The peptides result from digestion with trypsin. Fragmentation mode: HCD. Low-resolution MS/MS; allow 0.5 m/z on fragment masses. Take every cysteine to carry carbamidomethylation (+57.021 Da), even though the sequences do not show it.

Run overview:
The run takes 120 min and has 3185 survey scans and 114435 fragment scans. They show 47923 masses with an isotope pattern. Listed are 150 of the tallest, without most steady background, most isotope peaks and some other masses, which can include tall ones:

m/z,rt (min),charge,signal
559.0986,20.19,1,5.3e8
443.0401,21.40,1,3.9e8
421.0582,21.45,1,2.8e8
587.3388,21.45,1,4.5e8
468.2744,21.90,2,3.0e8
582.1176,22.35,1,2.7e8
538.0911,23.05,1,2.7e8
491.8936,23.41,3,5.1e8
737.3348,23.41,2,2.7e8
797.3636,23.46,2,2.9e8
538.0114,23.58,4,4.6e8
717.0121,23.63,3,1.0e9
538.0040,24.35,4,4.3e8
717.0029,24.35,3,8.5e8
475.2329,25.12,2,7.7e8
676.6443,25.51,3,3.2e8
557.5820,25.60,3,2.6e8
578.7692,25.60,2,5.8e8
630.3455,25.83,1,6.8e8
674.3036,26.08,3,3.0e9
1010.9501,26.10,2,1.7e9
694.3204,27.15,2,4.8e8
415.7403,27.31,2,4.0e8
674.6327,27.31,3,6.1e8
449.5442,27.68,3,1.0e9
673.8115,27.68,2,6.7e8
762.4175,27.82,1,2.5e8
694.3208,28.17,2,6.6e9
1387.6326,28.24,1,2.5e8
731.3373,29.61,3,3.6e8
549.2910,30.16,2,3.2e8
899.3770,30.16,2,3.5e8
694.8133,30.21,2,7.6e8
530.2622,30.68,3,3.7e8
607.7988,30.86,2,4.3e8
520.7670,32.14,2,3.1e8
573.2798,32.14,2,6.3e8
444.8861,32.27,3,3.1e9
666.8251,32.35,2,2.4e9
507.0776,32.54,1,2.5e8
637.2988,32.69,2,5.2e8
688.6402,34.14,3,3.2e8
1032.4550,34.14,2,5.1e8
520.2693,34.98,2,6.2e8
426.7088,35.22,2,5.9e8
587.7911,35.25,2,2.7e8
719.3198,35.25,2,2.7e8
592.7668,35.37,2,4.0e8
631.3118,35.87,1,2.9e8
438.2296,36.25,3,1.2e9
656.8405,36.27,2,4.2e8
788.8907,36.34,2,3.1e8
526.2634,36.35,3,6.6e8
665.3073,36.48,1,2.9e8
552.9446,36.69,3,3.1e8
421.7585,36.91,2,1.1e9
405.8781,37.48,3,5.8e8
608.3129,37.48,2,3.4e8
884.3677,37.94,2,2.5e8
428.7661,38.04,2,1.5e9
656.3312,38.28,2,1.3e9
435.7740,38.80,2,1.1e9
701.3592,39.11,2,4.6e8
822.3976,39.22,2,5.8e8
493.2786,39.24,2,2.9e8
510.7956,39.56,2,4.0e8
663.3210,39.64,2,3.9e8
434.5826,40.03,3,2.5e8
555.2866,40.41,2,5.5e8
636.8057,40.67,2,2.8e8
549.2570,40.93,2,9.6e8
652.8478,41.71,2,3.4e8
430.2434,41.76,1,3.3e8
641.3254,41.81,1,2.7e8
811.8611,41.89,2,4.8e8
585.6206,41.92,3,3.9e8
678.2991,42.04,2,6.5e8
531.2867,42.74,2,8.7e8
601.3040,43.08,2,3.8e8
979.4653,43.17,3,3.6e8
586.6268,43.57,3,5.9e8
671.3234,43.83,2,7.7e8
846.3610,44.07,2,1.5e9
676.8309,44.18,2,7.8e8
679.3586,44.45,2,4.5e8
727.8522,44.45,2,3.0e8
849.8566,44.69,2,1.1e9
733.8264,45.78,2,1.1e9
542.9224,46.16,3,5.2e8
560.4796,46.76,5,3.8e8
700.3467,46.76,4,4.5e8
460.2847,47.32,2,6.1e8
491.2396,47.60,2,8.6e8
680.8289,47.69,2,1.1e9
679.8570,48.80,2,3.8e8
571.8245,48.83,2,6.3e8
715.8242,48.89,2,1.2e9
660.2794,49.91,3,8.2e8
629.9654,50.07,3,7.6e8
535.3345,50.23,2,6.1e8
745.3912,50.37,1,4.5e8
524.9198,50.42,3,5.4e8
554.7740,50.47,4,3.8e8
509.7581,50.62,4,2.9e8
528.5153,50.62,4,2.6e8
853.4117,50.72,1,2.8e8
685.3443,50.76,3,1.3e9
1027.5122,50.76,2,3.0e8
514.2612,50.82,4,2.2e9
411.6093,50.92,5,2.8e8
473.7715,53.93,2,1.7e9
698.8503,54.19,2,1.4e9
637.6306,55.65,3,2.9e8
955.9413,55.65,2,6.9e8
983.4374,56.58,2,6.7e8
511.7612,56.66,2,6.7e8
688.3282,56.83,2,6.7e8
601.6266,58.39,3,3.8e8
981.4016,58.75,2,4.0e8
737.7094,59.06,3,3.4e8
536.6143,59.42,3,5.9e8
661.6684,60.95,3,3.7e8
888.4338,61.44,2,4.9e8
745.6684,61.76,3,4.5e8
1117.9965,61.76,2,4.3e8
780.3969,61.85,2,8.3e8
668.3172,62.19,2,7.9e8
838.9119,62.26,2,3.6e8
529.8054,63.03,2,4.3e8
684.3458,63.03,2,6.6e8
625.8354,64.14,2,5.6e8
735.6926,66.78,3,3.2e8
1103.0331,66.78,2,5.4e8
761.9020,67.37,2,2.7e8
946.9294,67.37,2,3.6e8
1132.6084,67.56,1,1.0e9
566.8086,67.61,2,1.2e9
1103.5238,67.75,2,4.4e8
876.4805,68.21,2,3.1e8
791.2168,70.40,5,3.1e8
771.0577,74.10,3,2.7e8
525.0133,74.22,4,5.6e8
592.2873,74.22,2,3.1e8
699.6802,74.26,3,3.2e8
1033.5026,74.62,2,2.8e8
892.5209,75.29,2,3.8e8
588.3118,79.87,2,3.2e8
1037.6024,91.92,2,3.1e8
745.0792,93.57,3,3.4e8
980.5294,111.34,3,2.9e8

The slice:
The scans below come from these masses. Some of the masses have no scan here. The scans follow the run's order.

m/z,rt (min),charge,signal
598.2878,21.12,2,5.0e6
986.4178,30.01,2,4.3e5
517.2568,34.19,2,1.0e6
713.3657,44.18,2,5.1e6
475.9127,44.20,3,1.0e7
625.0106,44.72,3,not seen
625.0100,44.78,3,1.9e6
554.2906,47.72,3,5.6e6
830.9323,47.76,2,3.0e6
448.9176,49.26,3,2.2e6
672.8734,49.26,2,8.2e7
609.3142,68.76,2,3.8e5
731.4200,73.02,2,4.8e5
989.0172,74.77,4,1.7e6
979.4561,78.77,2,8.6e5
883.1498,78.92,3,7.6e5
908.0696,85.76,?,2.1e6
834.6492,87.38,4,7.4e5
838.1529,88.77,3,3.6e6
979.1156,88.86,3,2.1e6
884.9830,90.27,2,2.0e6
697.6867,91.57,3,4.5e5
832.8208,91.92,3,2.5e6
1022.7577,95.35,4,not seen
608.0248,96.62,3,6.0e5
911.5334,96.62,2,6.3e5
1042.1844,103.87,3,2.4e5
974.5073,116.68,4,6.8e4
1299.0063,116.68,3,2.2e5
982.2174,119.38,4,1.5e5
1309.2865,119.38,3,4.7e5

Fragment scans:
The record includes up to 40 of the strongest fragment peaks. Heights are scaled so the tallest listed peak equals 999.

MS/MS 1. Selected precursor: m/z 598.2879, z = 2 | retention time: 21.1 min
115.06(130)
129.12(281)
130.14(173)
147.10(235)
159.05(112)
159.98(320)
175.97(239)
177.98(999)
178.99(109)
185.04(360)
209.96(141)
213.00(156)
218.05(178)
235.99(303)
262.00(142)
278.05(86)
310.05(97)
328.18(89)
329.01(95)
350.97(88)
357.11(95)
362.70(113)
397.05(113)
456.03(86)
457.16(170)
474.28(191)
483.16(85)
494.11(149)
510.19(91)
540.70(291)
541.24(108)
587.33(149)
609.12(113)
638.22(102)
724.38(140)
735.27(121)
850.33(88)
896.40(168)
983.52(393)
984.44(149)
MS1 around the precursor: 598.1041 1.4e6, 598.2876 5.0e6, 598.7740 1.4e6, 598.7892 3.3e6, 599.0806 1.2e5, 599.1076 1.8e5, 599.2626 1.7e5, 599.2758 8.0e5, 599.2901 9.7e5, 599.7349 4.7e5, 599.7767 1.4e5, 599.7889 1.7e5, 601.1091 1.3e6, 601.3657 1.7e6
Assignment: DPSGDHIQQAK (confident, 99%)
Peak assignments: 983.52 -> y(9), 185.04 -> a(2), 540.70 -> y(10)++, 129.12 -> y(1)-H2O, 147.10 -> y(1), 474.28 -> y(4), 218.05 -> y(2), 457.16 -> y(4)-NH3, 896.40 -> y(8), 213.00 -> b(2), 587.33 -> y(5), 984.44 -> y(9) 13C, 724.38 -> y(6), 609.12 -> b(6), 362.70 -> y(6)++, 357.11 -> b(4), 328.18 -> y(3)-H2O, 850.33 -> b(8)

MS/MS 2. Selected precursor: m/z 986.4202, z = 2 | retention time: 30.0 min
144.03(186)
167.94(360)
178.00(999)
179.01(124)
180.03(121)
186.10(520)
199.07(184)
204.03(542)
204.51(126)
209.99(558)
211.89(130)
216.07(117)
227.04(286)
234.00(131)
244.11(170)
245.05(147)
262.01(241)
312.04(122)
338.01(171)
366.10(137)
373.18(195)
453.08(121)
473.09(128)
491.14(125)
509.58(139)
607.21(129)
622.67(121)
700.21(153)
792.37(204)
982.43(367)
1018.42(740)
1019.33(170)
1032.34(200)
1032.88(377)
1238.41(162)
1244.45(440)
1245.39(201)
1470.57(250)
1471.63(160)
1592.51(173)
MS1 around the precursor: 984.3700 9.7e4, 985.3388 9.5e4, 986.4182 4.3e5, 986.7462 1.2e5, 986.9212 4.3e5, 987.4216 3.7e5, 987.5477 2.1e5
Assignment: SGVEEPEPEPEATEGDGDK (probable, 90%)
Peak assignments: 1018.42 -> y(10), 1244.45 -> y(12), 227.04 -> b(3)-NH3, 1470.57 -> y(14), 262.01 -> y(2), 792.37 -> y(8), 1245.39 -> y(12) 13C, 373.18 -> b(4), 244.11 -> b(3), 1019.33 -> y(10) 13C, 1471.63 -> y(14) 13C, 700.21 -> a(7), 509.58 -> y(10)++, 473.09 -> y(5)-H2O, 491.14 -> y(5), 622.67 -> y(12)++, 216.07 -> a(3)

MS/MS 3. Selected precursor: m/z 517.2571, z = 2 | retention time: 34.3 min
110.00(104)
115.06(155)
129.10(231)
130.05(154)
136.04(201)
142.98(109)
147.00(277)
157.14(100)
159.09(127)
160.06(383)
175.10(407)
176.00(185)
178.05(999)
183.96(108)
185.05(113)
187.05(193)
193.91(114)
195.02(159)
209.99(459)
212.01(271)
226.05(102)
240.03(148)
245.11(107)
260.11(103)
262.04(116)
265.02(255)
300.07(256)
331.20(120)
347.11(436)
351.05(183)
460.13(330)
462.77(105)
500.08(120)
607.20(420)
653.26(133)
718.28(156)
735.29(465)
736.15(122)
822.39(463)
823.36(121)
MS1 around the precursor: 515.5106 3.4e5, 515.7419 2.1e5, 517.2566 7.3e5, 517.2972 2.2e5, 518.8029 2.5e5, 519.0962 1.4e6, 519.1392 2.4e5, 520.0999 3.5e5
Assignment: NPSQFLGDR (confident, 99%)
Peak assignments: 735.29 -> y(6), 822.39 -> y(7), 347.11 -> y(3), 607.20 -> y(5), 175.10 -> y(1), 460.13 -> y(4), 212.01 -> b(2), 195.02 -> b(2)-NH3, 718.28 -> y(6)-NH3, 736.15 -> y(6) 13C, 823.36 -> y(7) 13C, 193.91 -> b(2)-H2O, 183.96 -> a(2)

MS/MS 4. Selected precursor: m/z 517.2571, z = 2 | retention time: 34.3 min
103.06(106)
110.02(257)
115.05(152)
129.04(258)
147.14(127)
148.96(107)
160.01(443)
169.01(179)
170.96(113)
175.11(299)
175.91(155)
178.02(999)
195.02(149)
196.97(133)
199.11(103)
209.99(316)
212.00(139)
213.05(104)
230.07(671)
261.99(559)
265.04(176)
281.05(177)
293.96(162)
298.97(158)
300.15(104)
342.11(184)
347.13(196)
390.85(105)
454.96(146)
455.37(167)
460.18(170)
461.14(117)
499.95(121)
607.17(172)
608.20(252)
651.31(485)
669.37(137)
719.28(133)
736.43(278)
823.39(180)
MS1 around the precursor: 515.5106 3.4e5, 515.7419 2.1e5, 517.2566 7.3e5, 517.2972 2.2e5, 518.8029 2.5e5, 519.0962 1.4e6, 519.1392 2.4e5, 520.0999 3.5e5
Same precursor as scan 3 and at about the same time. The peaks in common include scan 3's b(2), y(1), y(3), y(4) and y(5).
Assignment: NPSQFLGDR (probable, 90%)
Peak assignments: 175.11 -> y(1), 347.13 -> y(3), 281.05 -> b(3)-H2O, 607.17 -> y(5), 460.18 -> y(4), 298.97 -> b(3), 195.02 -> b(2)-NH3, 212.00 -> b(2), 669.37 -> b(6)-H2O

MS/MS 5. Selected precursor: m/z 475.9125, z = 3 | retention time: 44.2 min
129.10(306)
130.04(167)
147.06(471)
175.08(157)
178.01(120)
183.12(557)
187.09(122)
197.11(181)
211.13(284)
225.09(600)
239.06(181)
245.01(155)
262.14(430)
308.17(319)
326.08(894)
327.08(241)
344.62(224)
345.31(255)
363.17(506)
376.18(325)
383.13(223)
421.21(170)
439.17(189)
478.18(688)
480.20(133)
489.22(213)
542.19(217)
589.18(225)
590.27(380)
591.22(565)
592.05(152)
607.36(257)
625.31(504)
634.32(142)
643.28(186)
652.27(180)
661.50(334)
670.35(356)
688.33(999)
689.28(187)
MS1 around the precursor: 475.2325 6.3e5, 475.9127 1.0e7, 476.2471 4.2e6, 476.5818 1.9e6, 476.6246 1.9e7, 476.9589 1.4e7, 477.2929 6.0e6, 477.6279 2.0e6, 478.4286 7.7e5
Assignment: SHTLEGLPLDTDK (confident, 99%)
Peak assignments: 688.33 -> y(6), 326.08 -> b(3), 478.18 -> y(4), 225.09 -> b(2), 591.22 -> y(5), 363.17 -> y(3), 625.31 -> b(6), 147.06 -> y(1), 262.14 -> y(2), 129.10 -> y(1)-H2O, 344.62 -> y(6)++, 439.17 -> b(4), 689.28 -> y(6) 13C, 197.11 -> a(2), 592.05 -> y(5) 13C

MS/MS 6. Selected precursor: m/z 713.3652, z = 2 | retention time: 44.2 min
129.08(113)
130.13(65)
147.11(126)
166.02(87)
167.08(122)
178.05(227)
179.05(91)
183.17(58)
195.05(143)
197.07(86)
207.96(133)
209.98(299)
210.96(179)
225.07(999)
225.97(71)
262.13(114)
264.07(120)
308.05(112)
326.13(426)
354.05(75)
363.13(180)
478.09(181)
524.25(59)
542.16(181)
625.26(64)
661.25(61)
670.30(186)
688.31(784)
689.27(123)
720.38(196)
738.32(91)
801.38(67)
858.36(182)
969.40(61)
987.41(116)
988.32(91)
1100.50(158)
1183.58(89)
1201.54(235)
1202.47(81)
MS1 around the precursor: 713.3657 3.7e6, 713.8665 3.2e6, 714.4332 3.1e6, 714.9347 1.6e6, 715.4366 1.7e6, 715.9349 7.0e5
Same neutral mass as scan 5, at another charge and at about the same time. The peaks in common include that scan's b(2), b(3), b(6), y(1), y(2), y(3), y(4) and y(6).
Assignment: SHTLEGLPLDTDK (confident, 99%)
Peak assignments: 225.07 -> b(2), 688.31 -> y(6), 326.13 -> b(3), 1201.54 -> y(11), 720.38 -> b(7)-H2O, 670.30 -> y(6)-H2O or y(12)++, 858.36 -> y(8), 478.09 -> y(4), 363.13 -> y(3), 1100.50 -> y(10), 147.11 -> y(1), 689.27 -> y(6) 13C, 987.41 -> y(9), 262.13 -> y(2), 129.08 -> y(1)-H2O, 308.05 -> b(3)-H2O, 738.32 -> b(7), 988.32 -> y(9) 13C, 1183.58 -> y(11)-H2O, 197.07 -> a(2), 1202.47 -> y(11) 13C, 801.38 -> y(7), 625.26 -> b(6), 969.40 -> y(9)-H2O

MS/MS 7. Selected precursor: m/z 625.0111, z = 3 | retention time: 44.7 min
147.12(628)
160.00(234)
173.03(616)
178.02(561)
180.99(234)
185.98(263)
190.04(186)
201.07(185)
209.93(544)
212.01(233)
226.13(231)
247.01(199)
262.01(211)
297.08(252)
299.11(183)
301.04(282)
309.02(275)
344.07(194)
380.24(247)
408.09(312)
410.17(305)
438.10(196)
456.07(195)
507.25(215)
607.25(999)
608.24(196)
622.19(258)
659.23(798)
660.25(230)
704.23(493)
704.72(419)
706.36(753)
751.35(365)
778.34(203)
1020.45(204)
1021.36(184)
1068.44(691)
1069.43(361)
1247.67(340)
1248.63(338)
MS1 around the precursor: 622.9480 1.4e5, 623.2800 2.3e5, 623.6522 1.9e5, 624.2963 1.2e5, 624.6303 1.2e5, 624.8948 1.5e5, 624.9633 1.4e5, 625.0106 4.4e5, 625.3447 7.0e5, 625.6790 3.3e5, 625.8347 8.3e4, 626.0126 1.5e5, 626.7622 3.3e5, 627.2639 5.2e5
Assignment: GKIPPNVVPAKIPEGGDGQ (confident, 99%)
Peak assignments: 607.25 -> b(6), 659.23 -> y(7), 706.36 -> b(7), 1068.44 -> y(11), 147.12 -> y(1), 1069.43 -> y(11) 13C, 301.04 -> y(3)-H2O, 185.98 -> b(2) or y(2)-H2O, 660.25 -> y(7) 13C, 778.34 -> b(16)++, 247.01 -> b(5)++, 438.10 -> b(13)+++, 608.24 -> b(6) 13C, 299.11 -> b(3)

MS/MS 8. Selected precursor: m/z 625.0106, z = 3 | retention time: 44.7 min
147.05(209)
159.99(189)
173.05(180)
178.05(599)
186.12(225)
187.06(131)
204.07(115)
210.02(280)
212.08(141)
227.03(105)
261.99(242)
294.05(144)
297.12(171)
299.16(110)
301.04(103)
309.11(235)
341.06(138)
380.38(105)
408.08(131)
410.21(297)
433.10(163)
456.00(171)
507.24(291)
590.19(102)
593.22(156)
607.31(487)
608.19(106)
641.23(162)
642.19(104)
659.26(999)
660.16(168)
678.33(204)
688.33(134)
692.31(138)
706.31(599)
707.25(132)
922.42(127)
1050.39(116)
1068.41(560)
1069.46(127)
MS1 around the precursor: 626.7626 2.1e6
Same precursor as scan 7 and at about the same time. Shared peaks include scan 7's b(3), b(6), b(7), y(1), y(7) and y(11).
Assignment: GKIPPNVVPAKIPEGGDGQ (confident, 99%)
Peak assignments: 659.26 -> y(7), 706.31 -> b(7), 1068.41 -> y(11), 607.31 -> b(6), 186.12 -> b(2), 147.05 -> y(1), 660.16 -> y(7) 13C, 433.10 -> y(5), 641.23 -> y(7)-H2O, 688.33 -> b(7)-H2O, 707.25 -> b(7) 13C, 1069.46 -> y(11) 13C, 204.07 -> y(2), 299.16 -> b(3), 608.19 -> b(6) 13C, 301.04 -> y(3)-H2O

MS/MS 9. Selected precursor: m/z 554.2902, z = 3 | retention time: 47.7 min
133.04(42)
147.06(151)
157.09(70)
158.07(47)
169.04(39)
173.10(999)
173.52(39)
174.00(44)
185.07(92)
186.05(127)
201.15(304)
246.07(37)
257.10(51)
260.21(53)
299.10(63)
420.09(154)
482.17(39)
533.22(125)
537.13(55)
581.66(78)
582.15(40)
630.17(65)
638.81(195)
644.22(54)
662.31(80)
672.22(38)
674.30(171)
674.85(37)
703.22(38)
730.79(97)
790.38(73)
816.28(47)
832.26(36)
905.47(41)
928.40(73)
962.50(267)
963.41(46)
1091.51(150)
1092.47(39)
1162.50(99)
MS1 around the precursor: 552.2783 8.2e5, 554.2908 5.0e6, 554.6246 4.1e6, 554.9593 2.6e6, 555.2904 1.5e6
Assignment: SLLANAEGDKEICIK (confident, 99%)
Peak assignments: 173.10 -> a(2), 201.15 -> b(2), 962.50 -> y(8), 638.81 -> y(11)++, 674.30 -> y(12)++, 420.09 -> y(3), 147.06 -> y(1), 1091.51 -> y(9), 533.22 -> y(4), 1162.50 -> y(10), 730.79 -> y(13)++, 662.31 -> y(5), 581.66 -> y(10)++, 790.38 -> y(6), 644.22 -> y(5)-H2O, 260.21 -> y(2), 963.41 -> y(8) 13C, 905.47 -> y(7), 1092.47 -> y(9) 13C

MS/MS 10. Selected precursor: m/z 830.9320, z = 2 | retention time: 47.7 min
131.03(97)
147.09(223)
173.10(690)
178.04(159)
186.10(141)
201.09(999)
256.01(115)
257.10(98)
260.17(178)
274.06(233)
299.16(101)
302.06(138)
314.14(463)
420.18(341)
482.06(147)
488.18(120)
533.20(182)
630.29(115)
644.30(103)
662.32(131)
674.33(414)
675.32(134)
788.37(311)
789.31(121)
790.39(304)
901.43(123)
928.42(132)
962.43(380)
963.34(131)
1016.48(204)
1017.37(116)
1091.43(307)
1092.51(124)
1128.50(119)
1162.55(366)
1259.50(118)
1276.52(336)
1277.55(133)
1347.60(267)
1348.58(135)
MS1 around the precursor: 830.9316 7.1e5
Same neutral mass as scan 9, at another charge and at about the same time. Shared peaks include scan 9's y(3), y(4), y(5), y(6), y(8), y(9), y(10) and y(12)++.
Assignment: SLLANAEGDKEICIK (confident, 99%)
Peak assignments: 201.09 -> b(2), 173.10 -> a(2), 314.14 -> b(3), 674.33 -> y(12)++, 962.43 -> y(8), 1162.55 -> y(10), 420.18 -> y(3), 1276.52 -> y(11), 1091.43 -> y(9), 790.39 -> y(6), 1347.60 -> y(12), 147.09 -> y(1), 533.20 -> y(4), 260.17 -> y(2), 482.06 -> b(5)-NH3 or y(8)++, 1348.58 -> y(12) 13C, 1277.55 -> y(11) 13C, 963.34 -> y(8) 13C, 662.32 -> y(5), 1092.51 -> y(9) 13C, 1128.50 -> b(11), 1259.50 -> y(11)-NH3, 644.30 -> y(5)-H2O

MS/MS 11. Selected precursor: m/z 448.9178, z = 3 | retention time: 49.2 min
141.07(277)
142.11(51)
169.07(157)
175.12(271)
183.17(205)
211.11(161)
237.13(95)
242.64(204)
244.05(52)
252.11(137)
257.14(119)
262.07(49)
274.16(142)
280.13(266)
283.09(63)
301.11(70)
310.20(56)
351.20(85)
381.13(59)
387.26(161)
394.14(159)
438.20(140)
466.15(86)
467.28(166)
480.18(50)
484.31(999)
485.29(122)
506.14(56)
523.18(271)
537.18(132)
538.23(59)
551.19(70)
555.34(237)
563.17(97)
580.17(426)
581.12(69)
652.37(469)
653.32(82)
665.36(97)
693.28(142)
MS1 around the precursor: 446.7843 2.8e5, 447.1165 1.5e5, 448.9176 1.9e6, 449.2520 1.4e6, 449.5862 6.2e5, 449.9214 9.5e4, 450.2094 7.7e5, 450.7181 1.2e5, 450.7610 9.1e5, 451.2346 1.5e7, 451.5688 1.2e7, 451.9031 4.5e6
Assignment: (carb)-VHNEGLPAPIVR (probable, 85%)
Peak assignments: 484.31 -> y(4), 652.37 -> y(6), 580.17 -> b(5), 175.12 -> y(1), 523.18 -> b(4), 280.13 -> b(2), 555.34 -> y(5), 242.64 -> y(4)++, 467.28 -> y(4)-NH3 or y(9)-H2O++, 387.26 -> y(3), 394.14 -> b(3), 693.28 -> b(6), 274.16 -> y(2), 252.11 -> a(2), 485.29 -> y(4) 13C, 257.14 -> y(2)-NH3, 563.17 -> b(5)-NH3, 653.32 -> y(6) 13C, 581.12 -> b(5) 13C, 506.14 -> b(4)-NH3, 480.18 -> b(9)++

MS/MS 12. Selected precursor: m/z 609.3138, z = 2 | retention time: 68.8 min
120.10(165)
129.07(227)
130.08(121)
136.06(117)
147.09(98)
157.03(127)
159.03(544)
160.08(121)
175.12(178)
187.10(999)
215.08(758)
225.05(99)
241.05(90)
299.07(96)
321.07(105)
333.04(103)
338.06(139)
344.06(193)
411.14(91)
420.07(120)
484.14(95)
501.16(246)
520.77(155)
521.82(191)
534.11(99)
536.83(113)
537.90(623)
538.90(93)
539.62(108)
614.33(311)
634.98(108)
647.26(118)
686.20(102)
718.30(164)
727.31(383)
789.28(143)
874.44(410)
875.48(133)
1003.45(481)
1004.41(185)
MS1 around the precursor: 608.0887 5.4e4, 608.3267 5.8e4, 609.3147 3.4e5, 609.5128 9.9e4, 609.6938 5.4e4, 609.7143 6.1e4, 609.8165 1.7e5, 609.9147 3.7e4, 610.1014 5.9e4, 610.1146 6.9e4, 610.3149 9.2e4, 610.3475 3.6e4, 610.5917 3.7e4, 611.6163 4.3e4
Assignment: DVEFLIYYR (confident, 99%)
Peak assignments: 187.10 -> a(2), 215.08 -> b(2), 1003.45 -> y(7), 874.44 -> y(6), 727.31 -> y(5), 614.33 -> y(4), 501.16 -> y(3), 344.06 -> b(3), 1004.41 -> y(7) 13C, 175.12 -> y(1), 120.10 -> imm(F), 338.06 -> y(2), 875.48 -> y(6) 13C, 157.03 -> y(1)-H2O, 136.06 -> imm(Y), 321.07 -> y(2)-NH3, 484.14 -> y(3)-NH3

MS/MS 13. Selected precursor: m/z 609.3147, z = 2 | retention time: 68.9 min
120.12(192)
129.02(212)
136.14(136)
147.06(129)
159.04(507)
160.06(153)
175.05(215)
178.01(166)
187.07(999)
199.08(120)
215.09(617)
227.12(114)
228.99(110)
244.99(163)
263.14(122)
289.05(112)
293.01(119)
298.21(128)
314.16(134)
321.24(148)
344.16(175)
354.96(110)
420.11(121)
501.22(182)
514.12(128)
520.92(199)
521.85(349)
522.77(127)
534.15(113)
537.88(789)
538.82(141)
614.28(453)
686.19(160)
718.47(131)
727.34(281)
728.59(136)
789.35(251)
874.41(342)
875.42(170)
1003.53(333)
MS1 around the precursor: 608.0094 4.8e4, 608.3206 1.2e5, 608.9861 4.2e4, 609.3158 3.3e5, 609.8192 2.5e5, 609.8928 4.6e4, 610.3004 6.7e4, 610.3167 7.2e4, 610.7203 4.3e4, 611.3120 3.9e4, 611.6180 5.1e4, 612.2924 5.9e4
The same precursor as scan 12 and at about the same time. The peaks in common include that scan's b(2), b(3), y(1), y(3), y(4), y(5), y(6) and y(7).
Assignment: DVEFLIYYR (confident, 99%)
Peak assignments: 187.07 -> a(2), 215.09 -> b(2), 614.28 -> y(4), 874.41 -> y(6), 1003.53 -> y(7), 727.34 -> y(5), 175.05 -> y(1), 120.12 -> imm(F), 501.22 -> y(3), 344.16 -> b(3), 875.42 -> y(6) 13C, 136.14 -> imm(Y)

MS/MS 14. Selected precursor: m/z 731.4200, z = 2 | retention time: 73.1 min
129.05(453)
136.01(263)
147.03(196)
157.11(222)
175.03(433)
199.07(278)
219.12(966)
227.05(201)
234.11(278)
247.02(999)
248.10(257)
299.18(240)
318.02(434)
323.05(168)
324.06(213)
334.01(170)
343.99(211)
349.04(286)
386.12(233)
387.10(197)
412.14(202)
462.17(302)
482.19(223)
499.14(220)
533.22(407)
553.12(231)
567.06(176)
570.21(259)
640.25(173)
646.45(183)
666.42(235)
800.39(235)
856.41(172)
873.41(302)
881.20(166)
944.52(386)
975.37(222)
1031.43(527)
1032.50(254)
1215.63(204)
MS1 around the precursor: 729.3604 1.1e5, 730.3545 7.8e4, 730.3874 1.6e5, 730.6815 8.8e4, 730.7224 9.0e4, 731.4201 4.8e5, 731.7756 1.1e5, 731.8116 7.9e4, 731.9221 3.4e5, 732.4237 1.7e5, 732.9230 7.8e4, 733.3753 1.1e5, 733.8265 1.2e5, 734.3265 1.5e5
Assignment: VFALSANLIAIDSK (confident, 99%)
Peak assignments: 247.02 -> b(2), 219.12 -> a(2), 1031.43 -> y(10), 129.05 -> y(1)-H2O, 318.02 -> b(3), 533.22 -> y(5), 944.52 -> y(9), 873.41 -> y(8), 462.17 -> y(4), 349.04 -> y(3), 234.11 -> y(2), 1032.50 -> y(10) 13C, 1215.63 -> y(12), 147.03 -> y(1), 646.45 -> y(6), 856.41 -> y(8)-NH3

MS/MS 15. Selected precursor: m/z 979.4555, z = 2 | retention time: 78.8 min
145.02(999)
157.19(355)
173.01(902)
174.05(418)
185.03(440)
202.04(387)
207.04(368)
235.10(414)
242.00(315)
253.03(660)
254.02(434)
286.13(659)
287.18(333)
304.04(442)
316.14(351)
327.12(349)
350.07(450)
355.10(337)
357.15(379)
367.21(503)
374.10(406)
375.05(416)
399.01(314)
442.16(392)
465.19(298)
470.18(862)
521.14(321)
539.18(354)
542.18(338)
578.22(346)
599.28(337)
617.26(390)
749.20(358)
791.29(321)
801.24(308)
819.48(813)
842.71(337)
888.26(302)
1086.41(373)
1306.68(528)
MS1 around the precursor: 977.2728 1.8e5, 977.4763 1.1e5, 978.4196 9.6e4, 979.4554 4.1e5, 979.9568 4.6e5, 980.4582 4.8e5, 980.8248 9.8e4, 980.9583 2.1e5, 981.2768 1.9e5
Assignment: TALDSPSGIDFSDITANSF (probable, 90%)
Peak assignments: 145.02 -> a(2), 173.01 -> b(2), 470.18 -> b(5)-H2O, 253.03 -> y(2), 286.13 -> b(3), 1306.68 -> b(13), 367.21 -> y(3), 539.18 -> y(5)

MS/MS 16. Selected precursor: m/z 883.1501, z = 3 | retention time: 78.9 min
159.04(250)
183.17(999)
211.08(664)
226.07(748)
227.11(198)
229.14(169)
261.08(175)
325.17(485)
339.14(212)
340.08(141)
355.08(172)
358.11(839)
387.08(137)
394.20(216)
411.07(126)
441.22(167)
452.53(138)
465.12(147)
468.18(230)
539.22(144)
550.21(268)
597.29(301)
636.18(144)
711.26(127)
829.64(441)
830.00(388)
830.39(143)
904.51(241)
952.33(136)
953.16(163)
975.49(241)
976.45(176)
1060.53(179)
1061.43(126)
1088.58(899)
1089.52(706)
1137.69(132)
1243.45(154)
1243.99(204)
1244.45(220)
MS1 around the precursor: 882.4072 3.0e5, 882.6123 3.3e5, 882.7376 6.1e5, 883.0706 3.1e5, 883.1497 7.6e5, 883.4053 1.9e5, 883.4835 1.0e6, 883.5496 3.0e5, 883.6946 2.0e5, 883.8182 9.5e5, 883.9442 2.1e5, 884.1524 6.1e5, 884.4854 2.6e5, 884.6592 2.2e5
Assignment: KGGPPLPQEAIPLQEELPAPQVPIE (probable, 90%)
Peak assignments: 1088.58 -> b(11), 358.11 -> y(3), 226.07 -> b(3)-NH3, 1089.52 -> b(11) 13C, 550.21 -> b(6), 975.49 -> b(10), 904.51 -> b(9), 1060.53 -> a(11), 976.45 -> b(10) 13C, 261.08 -> y(2)

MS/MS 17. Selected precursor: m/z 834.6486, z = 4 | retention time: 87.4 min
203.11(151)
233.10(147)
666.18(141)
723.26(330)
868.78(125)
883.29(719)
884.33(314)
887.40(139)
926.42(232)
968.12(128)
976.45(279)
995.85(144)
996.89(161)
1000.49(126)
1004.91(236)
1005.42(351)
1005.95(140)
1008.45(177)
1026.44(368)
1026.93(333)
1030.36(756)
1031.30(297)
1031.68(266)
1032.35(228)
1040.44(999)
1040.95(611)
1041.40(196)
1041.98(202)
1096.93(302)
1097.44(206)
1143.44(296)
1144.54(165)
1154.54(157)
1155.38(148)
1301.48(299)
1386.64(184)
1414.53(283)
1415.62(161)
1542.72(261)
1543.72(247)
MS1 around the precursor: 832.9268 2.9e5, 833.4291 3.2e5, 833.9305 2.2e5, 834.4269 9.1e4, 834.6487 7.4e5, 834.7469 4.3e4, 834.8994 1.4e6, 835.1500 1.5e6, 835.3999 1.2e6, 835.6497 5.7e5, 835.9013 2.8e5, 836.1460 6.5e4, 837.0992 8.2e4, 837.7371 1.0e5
Assignment: FCADRPFLFFIQHGNTGAILFCGRFCSP (confident, 98%)
Peak assignments: 1040.44 -> b(18)++, 1030.36 -> y(8), 883.29 -> y(7), 1005.42 -> b(17)++, 723.26 -> y(6), 884.33 -> y(7) 13C, 1096.93 -> b(19)++, 1301.48 -> b(10), 1031.30 -> y(8) 13C, 1143.44 -> y(9), 1414.53 -> b(11), 976.45 -> b(16)++, 1031.68 -> b(18)-H2O++, 1542.72 -> b(12), 1543.72 -> b(12) 13C, 926.42 -> b(15)++, 1386.64 -> a(11), 1144.54 -> y(9) 13C, 1415.62 -> b(11) 13C, 1154.54 -> b(9), 203.11 -> y(2), 995.85 -> b(17)-H2O++, 666.18 -> y(5), 868.78 -> b(14)++

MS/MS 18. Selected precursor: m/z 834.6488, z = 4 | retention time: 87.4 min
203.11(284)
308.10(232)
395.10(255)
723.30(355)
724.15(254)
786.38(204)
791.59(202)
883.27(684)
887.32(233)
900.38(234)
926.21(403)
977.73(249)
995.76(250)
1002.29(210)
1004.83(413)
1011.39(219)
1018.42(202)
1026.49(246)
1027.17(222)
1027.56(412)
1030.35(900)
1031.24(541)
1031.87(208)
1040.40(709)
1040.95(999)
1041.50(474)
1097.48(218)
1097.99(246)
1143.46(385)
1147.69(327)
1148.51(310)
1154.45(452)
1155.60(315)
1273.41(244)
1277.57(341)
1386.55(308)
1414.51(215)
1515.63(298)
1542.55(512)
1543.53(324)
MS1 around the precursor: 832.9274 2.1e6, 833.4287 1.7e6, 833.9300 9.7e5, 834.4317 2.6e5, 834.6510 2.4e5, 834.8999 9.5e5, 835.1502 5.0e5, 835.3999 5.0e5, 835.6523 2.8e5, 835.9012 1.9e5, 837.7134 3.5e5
Same precursor as scan 17 and at about the same time. The peaks in common include scan 17's b(11), b(12), b(15)++, y(2), y(6), y(7), y(8) and y(9).
Assignment: FCADRPFLFFIQHGNTGAILFCGRFCSP (probable, 90%)
Peak assignments: 1040.95 -> b(18)++, 1030.35 -> y(8), 883.27 -> y(7), 1031.24 -> y(8) 13C, 1542.55 -> b(12), 1154.45 -> b(9), 1004.83 -> b(17)++, 926.21 -> b(15)++, 1143.46 -> y(9), 723.30 -> y(6), 1543.53 -> b(12) 13C, 1155.60 -> b(9) 13C, 203.11 -> y(2), 308.10 -> b(2), 1097.48 -> b(19)++, 1414.51 -> b(11), 1031.87 -> b(18)-H2O++ or b(18)-NH3++, 791.59 -> y(14)-H2O++, 1018.42 -> y(18)++

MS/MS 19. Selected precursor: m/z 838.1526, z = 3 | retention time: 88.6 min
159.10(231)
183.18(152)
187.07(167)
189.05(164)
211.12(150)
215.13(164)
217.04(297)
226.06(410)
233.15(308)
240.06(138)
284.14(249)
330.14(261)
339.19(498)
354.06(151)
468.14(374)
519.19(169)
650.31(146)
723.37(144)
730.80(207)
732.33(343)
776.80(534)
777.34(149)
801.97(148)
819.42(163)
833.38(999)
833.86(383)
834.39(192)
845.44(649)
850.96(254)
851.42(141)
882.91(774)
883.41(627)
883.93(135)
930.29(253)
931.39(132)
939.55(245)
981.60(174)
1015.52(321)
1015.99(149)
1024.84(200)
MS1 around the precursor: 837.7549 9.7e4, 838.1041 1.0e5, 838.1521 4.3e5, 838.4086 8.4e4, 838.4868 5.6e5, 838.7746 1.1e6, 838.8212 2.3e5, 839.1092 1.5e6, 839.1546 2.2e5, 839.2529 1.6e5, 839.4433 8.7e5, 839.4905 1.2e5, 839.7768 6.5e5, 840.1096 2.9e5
Assignment: LPLQSVKM(ox)LVVRGDIVLTSVDTL (probable, 90%)
Peak assignments: 833.38 -> b(15)++, 882.91 -> b(16)++, 776.80 -> b(14)++, 233.15 -> y(2), 330.14 -> y(3)-H2O, 939.55 -> b(17)++, 730.80 -> y(20)+++, 1024.84 -> b(19)-H2O++, 215.13 -> y(2)-H2O, 183.18 -> a(2), 211.12 -> b(2)

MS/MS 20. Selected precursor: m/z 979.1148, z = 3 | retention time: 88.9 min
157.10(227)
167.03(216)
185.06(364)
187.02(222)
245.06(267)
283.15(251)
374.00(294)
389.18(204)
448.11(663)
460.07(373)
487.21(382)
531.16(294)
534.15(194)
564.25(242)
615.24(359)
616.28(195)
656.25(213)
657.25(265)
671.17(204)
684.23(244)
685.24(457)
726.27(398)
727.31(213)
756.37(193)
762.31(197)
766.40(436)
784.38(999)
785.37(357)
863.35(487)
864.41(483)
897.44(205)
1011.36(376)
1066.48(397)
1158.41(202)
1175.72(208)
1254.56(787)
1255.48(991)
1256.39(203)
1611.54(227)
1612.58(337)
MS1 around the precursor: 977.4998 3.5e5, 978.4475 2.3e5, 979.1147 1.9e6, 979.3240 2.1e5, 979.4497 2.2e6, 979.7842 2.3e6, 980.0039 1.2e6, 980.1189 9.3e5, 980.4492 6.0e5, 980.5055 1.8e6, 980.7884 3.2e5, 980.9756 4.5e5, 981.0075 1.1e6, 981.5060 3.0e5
Assignment: EGFPSFQAIAYLNDQPFFHYDSEGR (probable, 90%)
Peak assignments: 1254.56 -> y(10), 448.11 -> y(4), 863.35 -> y(7), 726.27 -> y(6), 157.10 -> y(1)-H2O, 1611.54 -> y(13), 187.02 -> b(2), 727.31 -> y(6) 13C

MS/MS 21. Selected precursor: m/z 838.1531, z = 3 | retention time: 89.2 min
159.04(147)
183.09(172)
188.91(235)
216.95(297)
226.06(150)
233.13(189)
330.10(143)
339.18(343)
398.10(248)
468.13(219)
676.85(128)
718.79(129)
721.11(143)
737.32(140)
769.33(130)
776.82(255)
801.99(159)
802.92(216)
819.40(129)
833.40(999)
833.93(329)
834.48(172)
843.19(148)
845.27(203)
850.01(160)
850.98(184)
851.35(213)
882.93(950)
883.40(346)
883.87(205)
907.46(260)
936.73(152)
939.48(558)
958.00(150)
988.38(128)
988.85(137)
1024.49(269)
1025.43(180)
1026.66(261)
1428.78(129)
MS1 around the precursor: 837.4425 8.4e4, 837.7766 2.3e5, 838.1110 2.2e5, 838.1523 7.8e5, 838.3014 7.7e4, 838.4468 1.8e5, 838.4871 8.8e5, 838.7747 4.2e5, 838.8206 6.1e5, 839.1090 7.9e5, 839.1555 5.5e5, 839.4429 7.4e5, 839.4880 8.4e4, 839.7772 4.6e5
The same precursor as scan 19. Recurring here: scan 19's b(14)++, b(15)++, b(16)++, b(17)++ and y(2).
Assignment: LPLQSVKM(ox)LVVRGDIVLTSVDTL (probable, 90%)
Peak assignments: 833.40 -> b(15)++, 882.93 -> b(16)++, 939.48 -> b(17)++, 1026.66 -> b(9), 776.82 -> b(14)++, 233.13 -> y(2), 183.09 -> a(2), 330.10 -> y(3)-H2O

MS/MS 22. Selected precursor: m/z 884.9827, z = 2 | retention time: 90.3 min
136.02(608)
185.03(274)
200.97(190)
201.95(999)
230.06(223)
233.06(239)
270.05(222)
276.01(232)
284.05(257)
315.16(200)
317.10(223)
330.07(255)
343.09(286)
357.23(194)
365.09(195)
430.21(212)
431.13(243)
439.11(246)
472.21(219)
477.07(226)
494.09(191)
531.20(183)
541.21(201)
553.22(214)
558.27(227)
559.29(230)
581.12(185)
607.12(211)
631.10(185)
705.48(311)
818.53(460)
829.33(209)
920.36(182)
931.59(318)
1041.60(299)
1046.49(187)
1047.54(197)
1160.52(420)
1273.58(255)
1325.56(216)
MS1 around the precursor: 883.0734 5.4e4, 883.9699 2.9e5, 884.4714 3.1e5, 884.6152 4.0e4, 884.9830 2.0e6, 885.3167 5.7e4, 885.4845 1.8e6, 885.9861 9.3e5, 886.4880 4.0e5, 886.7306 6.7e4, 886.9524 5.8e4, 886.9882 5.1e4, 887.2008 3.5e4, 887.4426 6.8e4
Assignment: SNYELNDILFQLGIK at M+2 (probable, 90%)
Peak assignments: 201.95 -> b(2), 136.02 -> imm(Y), 818.53 -> y(7), 1160.52 -> y(10), 931.59 -> y(8), 705.48 -> y(6), 185.03 -> b(2)-NH3, 1273.58 -> y(11), 558.27 -> y(5), 477.07 -> b(4)-NH3, 317.10 -> y(3), 430.21 -> y(4), 607.12 -> b(5), 541.21 -> y(5)-NH3, 365.09 -> b(3), 494.09 -> b(4), 1046.49 -> y(9), 581.12 -> y(10)++

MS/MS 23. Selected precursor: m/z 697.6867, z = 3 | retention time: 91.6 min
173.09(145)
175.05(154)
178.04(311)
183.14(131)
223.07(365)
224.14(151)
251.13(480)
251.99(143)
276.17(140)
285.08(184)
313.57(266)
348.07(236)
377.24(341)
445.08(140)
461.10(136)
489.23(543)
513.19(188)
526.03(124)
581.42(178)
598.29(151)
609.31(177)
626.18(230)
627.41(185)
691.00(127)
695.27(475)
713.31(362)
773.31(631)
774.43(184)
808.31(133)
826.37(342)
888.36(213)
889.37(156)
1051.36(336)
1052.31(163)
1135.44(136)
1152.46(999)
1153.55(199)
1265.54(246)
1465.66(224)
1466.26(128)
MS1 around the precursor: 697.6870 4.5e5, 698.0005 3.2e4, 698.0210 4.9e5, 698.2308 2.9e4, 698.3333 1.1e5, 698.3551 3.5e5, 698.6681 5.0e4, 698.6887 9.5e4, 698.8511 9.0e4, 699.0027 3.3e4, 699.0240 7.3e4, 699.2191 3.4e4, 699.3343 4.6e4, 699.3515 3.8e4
Assignment: HLDFISLLTYDFHGAWR (confident, 99%)
Peak assignments: 1152.46 -> y(9), 773.31 -> y(6), 489.23 -> y(4), 251.13 -> b(2), 695.27 -> b(6)-H2O, 223.07 -> a(2), 713.31 -> b(6), 826.37 -> b(7), 1051.36 -> y(8), 313.57 -> b(5)++ or y(5)++, 1265.54 -> y(10), 348.07 -> b(3)-H2O, 626.18 -> y(5) or b(5), 1465.66 -> y(12) or b(12), 888.36 -> y(7), 1153.55 -> y(9) 13C, 513.19 -> b(4), 774.43 -> y(6) 13C, 1052.31 -> y(8) 13C, 889.37 -> y(7) 13C, 175.05 -> y(1), 598.29 -> a(5), 1135.44 -> y(9)-NH3, 461.10 -> b(8)-H2O++, 808.31 -> b(7)-H2O, 526.03 -> y(8)++

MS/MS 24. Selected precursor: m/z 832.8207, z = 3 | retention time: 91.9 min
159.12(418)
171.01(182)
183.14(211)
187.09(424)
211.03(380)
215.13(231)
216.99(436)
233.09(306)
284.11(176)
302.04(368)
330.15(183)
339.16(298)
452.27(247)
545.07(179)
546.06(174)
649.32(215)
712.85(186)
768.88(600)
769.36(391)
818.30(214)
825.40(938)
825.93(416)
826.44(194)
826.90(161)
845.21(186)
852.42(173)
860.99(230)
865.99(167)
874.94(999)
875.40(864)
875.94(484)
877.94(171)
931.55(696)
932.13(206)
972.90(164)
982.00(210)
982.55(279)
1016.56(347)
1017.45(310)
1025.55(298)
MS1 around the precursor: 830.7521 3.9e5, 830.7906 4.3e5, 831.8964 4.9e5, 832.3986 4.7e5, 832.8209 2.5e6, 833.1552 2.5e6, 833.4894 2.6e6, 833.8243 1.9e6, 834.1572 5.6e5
Compared with scan 19, the neutral mass is about 16.00 Da lighter. The peaks in common include that scan's b(2) and y(2). Shifted by that mass, divided by the ion's charge: that scan's b(14)++ to 768.88, b(15)++ to 825.40, b(16)++ to 874.94, b(17)++ to 931.55.
Assignment: LPLQSVKMLVVRGDIVLTSVDTL (probable, 90%)
Peak assignments: 874.94 -> b(16)++, 825.40 -> b(15)++, 931.55 -> b(17)++, 768.88 -> b(14)++, 211.03 -> b(2), 1016.56 -> b(19)-H2O++, 233.09 -> y(2), 1025.55 -> b(19)++, 452.27 -> b(4), 215.13 -> y(2)-H2O, 183.14 -> a(2), 982.00 -> b(18)++, 330.15 -> y(3)-H2O, 865.99 -> y(16)++ or b(16)-H2O++

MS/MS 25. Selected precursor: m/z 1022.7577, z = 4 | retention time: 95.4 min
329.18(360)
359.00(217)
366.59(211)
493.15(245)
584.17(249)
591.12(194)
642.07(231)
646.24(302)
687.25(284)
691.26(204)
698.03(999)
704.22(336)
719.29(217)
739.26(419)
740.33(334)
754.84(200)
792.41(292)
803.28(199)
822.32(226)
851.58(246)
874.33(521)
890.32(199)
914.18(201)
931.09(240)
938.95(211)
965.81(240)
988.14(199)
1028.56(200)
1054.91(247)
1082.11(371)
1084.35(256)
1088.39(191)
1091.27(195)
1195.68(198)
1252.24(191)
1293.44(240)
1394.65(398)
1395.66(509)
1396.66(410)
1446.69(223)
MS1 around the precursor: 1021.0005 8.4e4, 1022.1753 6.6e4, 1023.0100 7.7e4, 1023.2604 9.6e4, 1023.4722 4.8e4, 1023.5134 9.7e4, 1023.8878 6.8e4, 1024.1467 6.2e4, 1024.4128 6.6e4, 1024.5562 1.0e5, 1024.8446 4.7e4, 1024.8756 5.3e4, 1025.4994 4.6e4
Assignment: Q(-nh3)HEDFVWLHDTLIETTDYAGLIIPPAPTKPDFDGPR (unlikely, 30%)
Peak assignments: 698.03 -> y(13)++, 874.33 -> b(14)++, 739.26 -> b(6), 1394.65 -> y(13), 329.18 -> y(3), 646.24 -> b(10)++, 493.15 -> b(4), 754.84 -> y(14)++, 803.28 -> y(7), 591.12 -> y(5)

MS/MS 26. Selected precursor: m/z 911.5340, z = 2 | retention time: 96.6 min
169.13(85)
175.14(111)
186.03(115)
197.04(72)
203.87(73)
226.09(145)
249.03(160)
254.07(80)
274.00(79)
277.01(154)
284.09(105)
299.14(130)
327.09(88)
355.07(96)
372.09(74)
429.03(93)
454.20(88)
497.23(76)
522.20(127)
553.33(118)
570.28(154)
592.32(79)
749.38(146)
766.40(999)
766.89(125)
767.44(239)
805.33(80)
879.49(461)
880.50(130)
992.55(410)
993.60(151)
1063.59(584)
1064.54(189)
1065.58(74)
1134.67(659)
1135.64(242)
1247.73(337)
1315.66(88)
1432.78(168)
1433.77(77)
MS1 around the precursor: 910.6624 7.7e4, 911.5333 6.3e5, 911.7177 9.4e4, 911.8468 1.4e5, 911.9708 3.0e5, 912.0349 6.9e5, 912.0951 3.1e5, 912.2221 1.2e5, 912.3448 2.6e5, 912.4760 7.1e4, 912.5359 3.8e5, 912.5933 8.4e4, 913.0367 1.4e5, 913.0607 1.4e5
Assignment: EFLGQLAALLPVGPGALR (confident, 99%)
Peak assignments: 766.40 -> y(8), 1134.67 -> y(12), 1063.59 -> y(11), 879.49 -> y(9), 992.55 -> y(10), 1247.73 -> y(13), 1064.54 -> y(11) 13C, 1432.78 -> y(15), 249.03 -> a(2), 277.01 -> b(2), 570.28 -> y(6), 993.60 -> y(10) 13C, 749.38 -> y(8)-NH3, 880.50 -> y(9) 13C, 553.33 -> y(6)-NH3, 175.14 -> y(1), 429.03 -> b(4)-H2O, 1433.77 -> y(15) 13C, 497.23 -> y(10)++, 372.09 -> b(3)-H2O

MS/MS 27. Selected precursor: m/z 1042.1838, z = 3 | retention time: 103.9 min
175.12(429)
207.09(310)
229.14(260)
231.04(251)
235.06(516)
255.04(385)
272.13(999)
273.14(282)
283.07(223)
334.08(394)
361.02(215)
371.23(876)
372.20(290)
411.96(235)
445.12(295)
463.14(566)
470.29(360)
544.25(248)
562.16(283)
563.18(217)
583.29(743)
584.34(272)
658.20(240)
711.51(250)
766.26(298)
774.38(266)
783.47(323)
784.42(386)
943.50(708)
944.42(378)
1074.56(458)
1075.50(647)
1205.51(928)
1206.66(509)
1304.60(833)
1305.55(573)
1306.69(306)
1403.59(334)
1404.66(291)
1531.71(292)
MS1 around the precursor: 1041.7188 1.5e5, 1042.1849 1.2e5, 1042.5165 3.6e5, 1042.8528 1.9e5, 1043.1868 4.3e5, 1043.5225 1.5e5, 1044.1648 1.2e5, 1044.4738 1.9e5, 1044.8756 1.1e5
Assignment: SFVEVTEEGTEAAAATGAVVMMCSLIVVPR (confident, 99%)
Peak assignments: 272.13 -> y(2), 1205.51 -> y(10), 371.23 -> y(3), 1304.60 -> y(11), 583.29 -> y(5), 943.50 -> y(8), 1305.55 -> y(11) 13C, 463.14 -> b(4), 235.06 -> b(2), 1206.66 -> y(10) 13C, 1074.56 -> y(9), 175.12 -> y(1), 334.08 -> b(3), 944.42 -> y(8) 13C, 470.29 -> y(4), 1403.59 -> y(12) or b(14)-H2O, 783.47 -> y(7), 207.09 -> a(2), 445.12 -> b(4)-H2O, 1531.71 -> y(14), 372.20 -> y(3) 13C, 562.16 -> b(5), 584.34 -> y(5) 13C, 774.38 -> b(7)-H2O, 711.51 -> b(14)++, 544.25 -> b(5)-H2O

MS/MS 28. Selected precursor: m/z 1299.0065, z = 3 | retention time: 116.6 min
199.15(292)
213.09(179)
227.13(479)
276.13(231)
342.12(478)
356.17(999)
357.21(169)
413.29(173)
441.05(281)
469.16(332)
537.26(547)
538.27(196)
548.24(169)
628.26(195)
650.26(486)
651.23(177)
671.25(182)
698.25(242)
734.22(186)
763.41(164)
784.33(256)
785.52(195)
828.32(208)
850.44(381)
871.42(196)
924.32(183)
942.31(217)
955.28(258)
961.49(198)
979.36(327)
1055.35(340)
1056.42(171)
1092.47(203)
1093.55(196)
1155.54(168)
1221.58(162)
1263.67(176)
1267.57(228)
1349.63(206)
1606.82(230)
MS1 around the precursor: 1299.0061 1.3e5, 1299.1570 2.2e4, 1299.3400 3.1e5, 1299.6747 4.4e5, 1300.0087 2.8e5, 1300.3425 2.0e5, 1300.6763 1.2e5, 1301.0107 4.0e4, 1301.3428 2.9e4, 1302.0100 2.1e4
Assignment: ILELPFASGTM(ox)SM(ox)LVLLPDEVSGLEQLESIINFEK (probable, 90%)
Peak assignments: 356.17 -> b(3), 537.26 -> y(4), 650.26 -> y(5), 227.13 -> b(2), 850.44 -> y(7), 469.16 -> b(4), 979.36 -> y(8), 199.15 -> a(2), 784.33 -> b(7), 276.13 -> y(2), 1606.82 -> y(14), 1349.63 -> y(11), 1092.47 -> y(9), 961.49 -> y(8)-H2O, 538.27 -> y(4) 13C, 871.42 -> b(8), 651.23 -> y(5) 13C, 1263.67 -> b(12), 357.21 -> b(3) 13C, 548.24 -> b(5)-H2O, 763.41 -> y(6)

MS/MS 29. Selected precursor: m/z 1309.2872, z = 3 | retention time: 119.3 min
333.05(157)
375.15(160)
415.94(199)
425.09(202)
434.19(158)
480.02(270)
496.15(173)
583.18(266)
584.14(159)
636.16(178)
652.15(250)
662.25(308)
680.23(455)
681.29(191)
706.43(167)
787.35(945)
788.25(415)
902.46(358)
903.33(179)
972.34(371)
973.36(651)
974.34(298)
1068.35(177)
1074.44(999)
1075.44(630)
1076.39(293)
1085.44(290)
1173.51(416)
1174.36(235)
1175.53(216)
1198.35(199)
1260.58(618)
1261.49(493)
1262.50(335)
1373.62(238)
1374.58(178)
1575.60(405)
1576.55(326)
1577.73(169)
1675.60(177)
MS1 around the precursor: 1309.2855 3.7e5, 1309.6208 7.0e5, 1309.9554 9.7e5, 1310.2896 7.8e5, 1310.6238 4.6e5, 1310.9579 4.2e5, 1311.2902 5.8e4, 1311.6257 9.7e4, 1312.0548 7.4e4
Assignment: FCGDTVPGSITSEGNELLVQFVSDLSVTADGFSASYR (probable, 90%)
Peak assignments: 1074.44 -> y(10), 787.35 -> y(7), 973.36 -> y(9), 1075.44 -> y(10) 13C, 1260.58 -> y(12), 1261.49 -> y(12) 13C, 680.23 -> b(6), 1173.51 -> y(11), 788.25 -> y(7) 13C, 1575.60 -> y(15), 902.46 -> y(8), 1576.55 -> y(15) 13C, 662.25 -> b(6)-H2O, 974.34 -> y(9) 13C, 480.02 -> b(4), 583.18 -> y(5), 652.15 -> a(6), 1373.62 -> y(13), 1174.36 -> y(11) 13C, 425.09 -> y(3), 681.29 -> b(6) 13C, 1374.58 -> y(13) 13C, 496.15 -> y(4)

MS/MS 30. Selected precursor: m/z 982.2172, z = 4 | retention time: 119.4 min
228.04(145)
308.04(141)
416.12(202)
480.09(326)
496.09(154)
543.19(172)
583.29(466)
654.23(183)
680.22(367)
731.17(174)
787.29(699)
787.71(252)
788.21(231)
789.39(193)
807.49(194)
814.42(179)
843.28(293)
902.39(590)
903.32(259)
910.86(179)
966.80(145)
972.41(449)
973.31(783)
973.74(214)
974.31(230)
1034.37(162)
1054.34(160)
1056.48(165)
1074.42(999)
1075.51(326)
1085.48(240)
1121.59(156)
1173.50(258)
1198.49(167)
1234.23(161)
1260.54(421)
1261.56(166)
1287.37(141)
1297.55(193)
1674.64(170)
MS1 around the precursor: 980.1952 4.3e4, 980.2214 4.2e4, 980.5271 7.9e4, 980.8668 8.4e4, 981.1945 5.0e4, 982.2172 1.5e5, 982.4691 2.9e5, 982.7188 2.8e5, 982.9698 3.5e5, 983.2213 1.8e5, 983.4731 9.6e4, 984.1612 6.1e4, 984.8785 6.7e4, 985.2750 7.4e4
Same neutral mass as scan 29, at another charge and at about the same time. Recurring here: that scan's y(4), y(5), y(7), y(8), y(9), y(10), y(11) and y(12).
Assignment: FCGDTVPGSITSEGNELLVQFVSDLSVTADGFSASYR (probable, 90%)
Peak assignments: 1074.42 -> y(10), 973.31 -> y(9), 787.29 -> y(7), 902.39 -> y(8), 583.29 -> y(5), 1260.54 -> y(12), 680.22 -> b(6), 480.09 -> b(4), 1075.51 -> y(10) 13C, 1173.50 -> y(11), 1674.64 -> y(16), 1261.56 -> y(12) 13C, 1056.48 -> y(10)-H2O, 1034.37 -> b(10), 496.09 -> y(4), 308.04 -> b(2)

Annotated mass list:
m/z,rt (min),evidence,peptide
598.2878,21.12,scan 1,DPSGDHIQQAK
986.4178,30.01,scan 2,SGVEEPEPEPEATEGDGDK
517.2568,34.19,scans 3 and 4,NPSQFLGDR
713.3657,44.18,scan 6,SHTLEGLPLDTDK
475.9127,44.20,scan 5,SHTLEGLPLDTDK
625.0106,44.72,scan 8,GKIPPNVVPAKIPEGGDGQ
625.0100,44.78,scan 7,GKIPPNVVPAKIPEGGDGQ
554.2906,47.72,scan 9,SLLANAEGDKEICIK
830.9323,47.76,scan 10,SLLANAEGDKEICIK
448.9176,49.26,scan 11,(carb)-VHNEGLPAPIVR
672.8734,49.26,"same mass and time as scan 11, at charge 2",(carb)-VHNEGLPAPIVR
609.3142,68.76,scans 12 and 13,DVEFLIYYR
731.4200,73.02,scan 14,VFALSANLIAIDSK
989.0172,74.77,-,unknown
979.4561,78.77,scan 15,TALDSPSGIDFSDITANSF
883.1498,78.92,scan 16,KGGPPLPQEAIPLQEELPAPQVPIE
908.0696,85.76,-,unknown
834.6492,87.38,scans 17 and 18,FCADRPFLFFIQHGNTGAILFCGRFCSP
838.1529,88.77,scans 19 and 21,LPLQSVKM(ox)LVVRGDIVLTSVDTL
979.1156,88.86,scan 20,EGFPSFQAIAYLNDQPFFHYDSEGR
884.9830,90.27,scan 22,SNYELNDILFQLGIK at M+2
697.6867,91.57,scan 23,HLDFISLLTYDFHGAWR
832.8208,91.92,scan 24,LPLQSVKMLVVRGDIVLTSVDTL
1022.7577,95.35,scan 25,Q(-nh3)HEDFVWLHDTLIETTDYAGLIIPPAPTKPDFDGPR (only a guess)
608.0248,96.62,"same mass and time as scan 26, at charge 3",EFLGQLAALLPVGPGALR
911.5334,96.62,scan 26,EFLGQLAALLPVGPGALR
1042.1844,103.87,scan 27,SFVEVTEEGTEAAAATGAVVMMCSLIVVPR
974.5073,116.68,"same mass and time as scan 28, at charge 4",ILELPFASGTM(ox)SM(ox)LVLLPDEVSGLEQLESIINFEK
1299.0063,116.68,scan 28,ILELPFASGTM(ox)SM(ox)LVLLPDEVSGLEQLESIINFEK
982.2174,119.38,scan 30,FCGDTVPGSITSEGNELLVQFVSDLSVTADGFSASYR
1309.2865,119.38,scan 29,FCGDTVPGSITSEGNELLVQFVSDLSVTADGFSASYR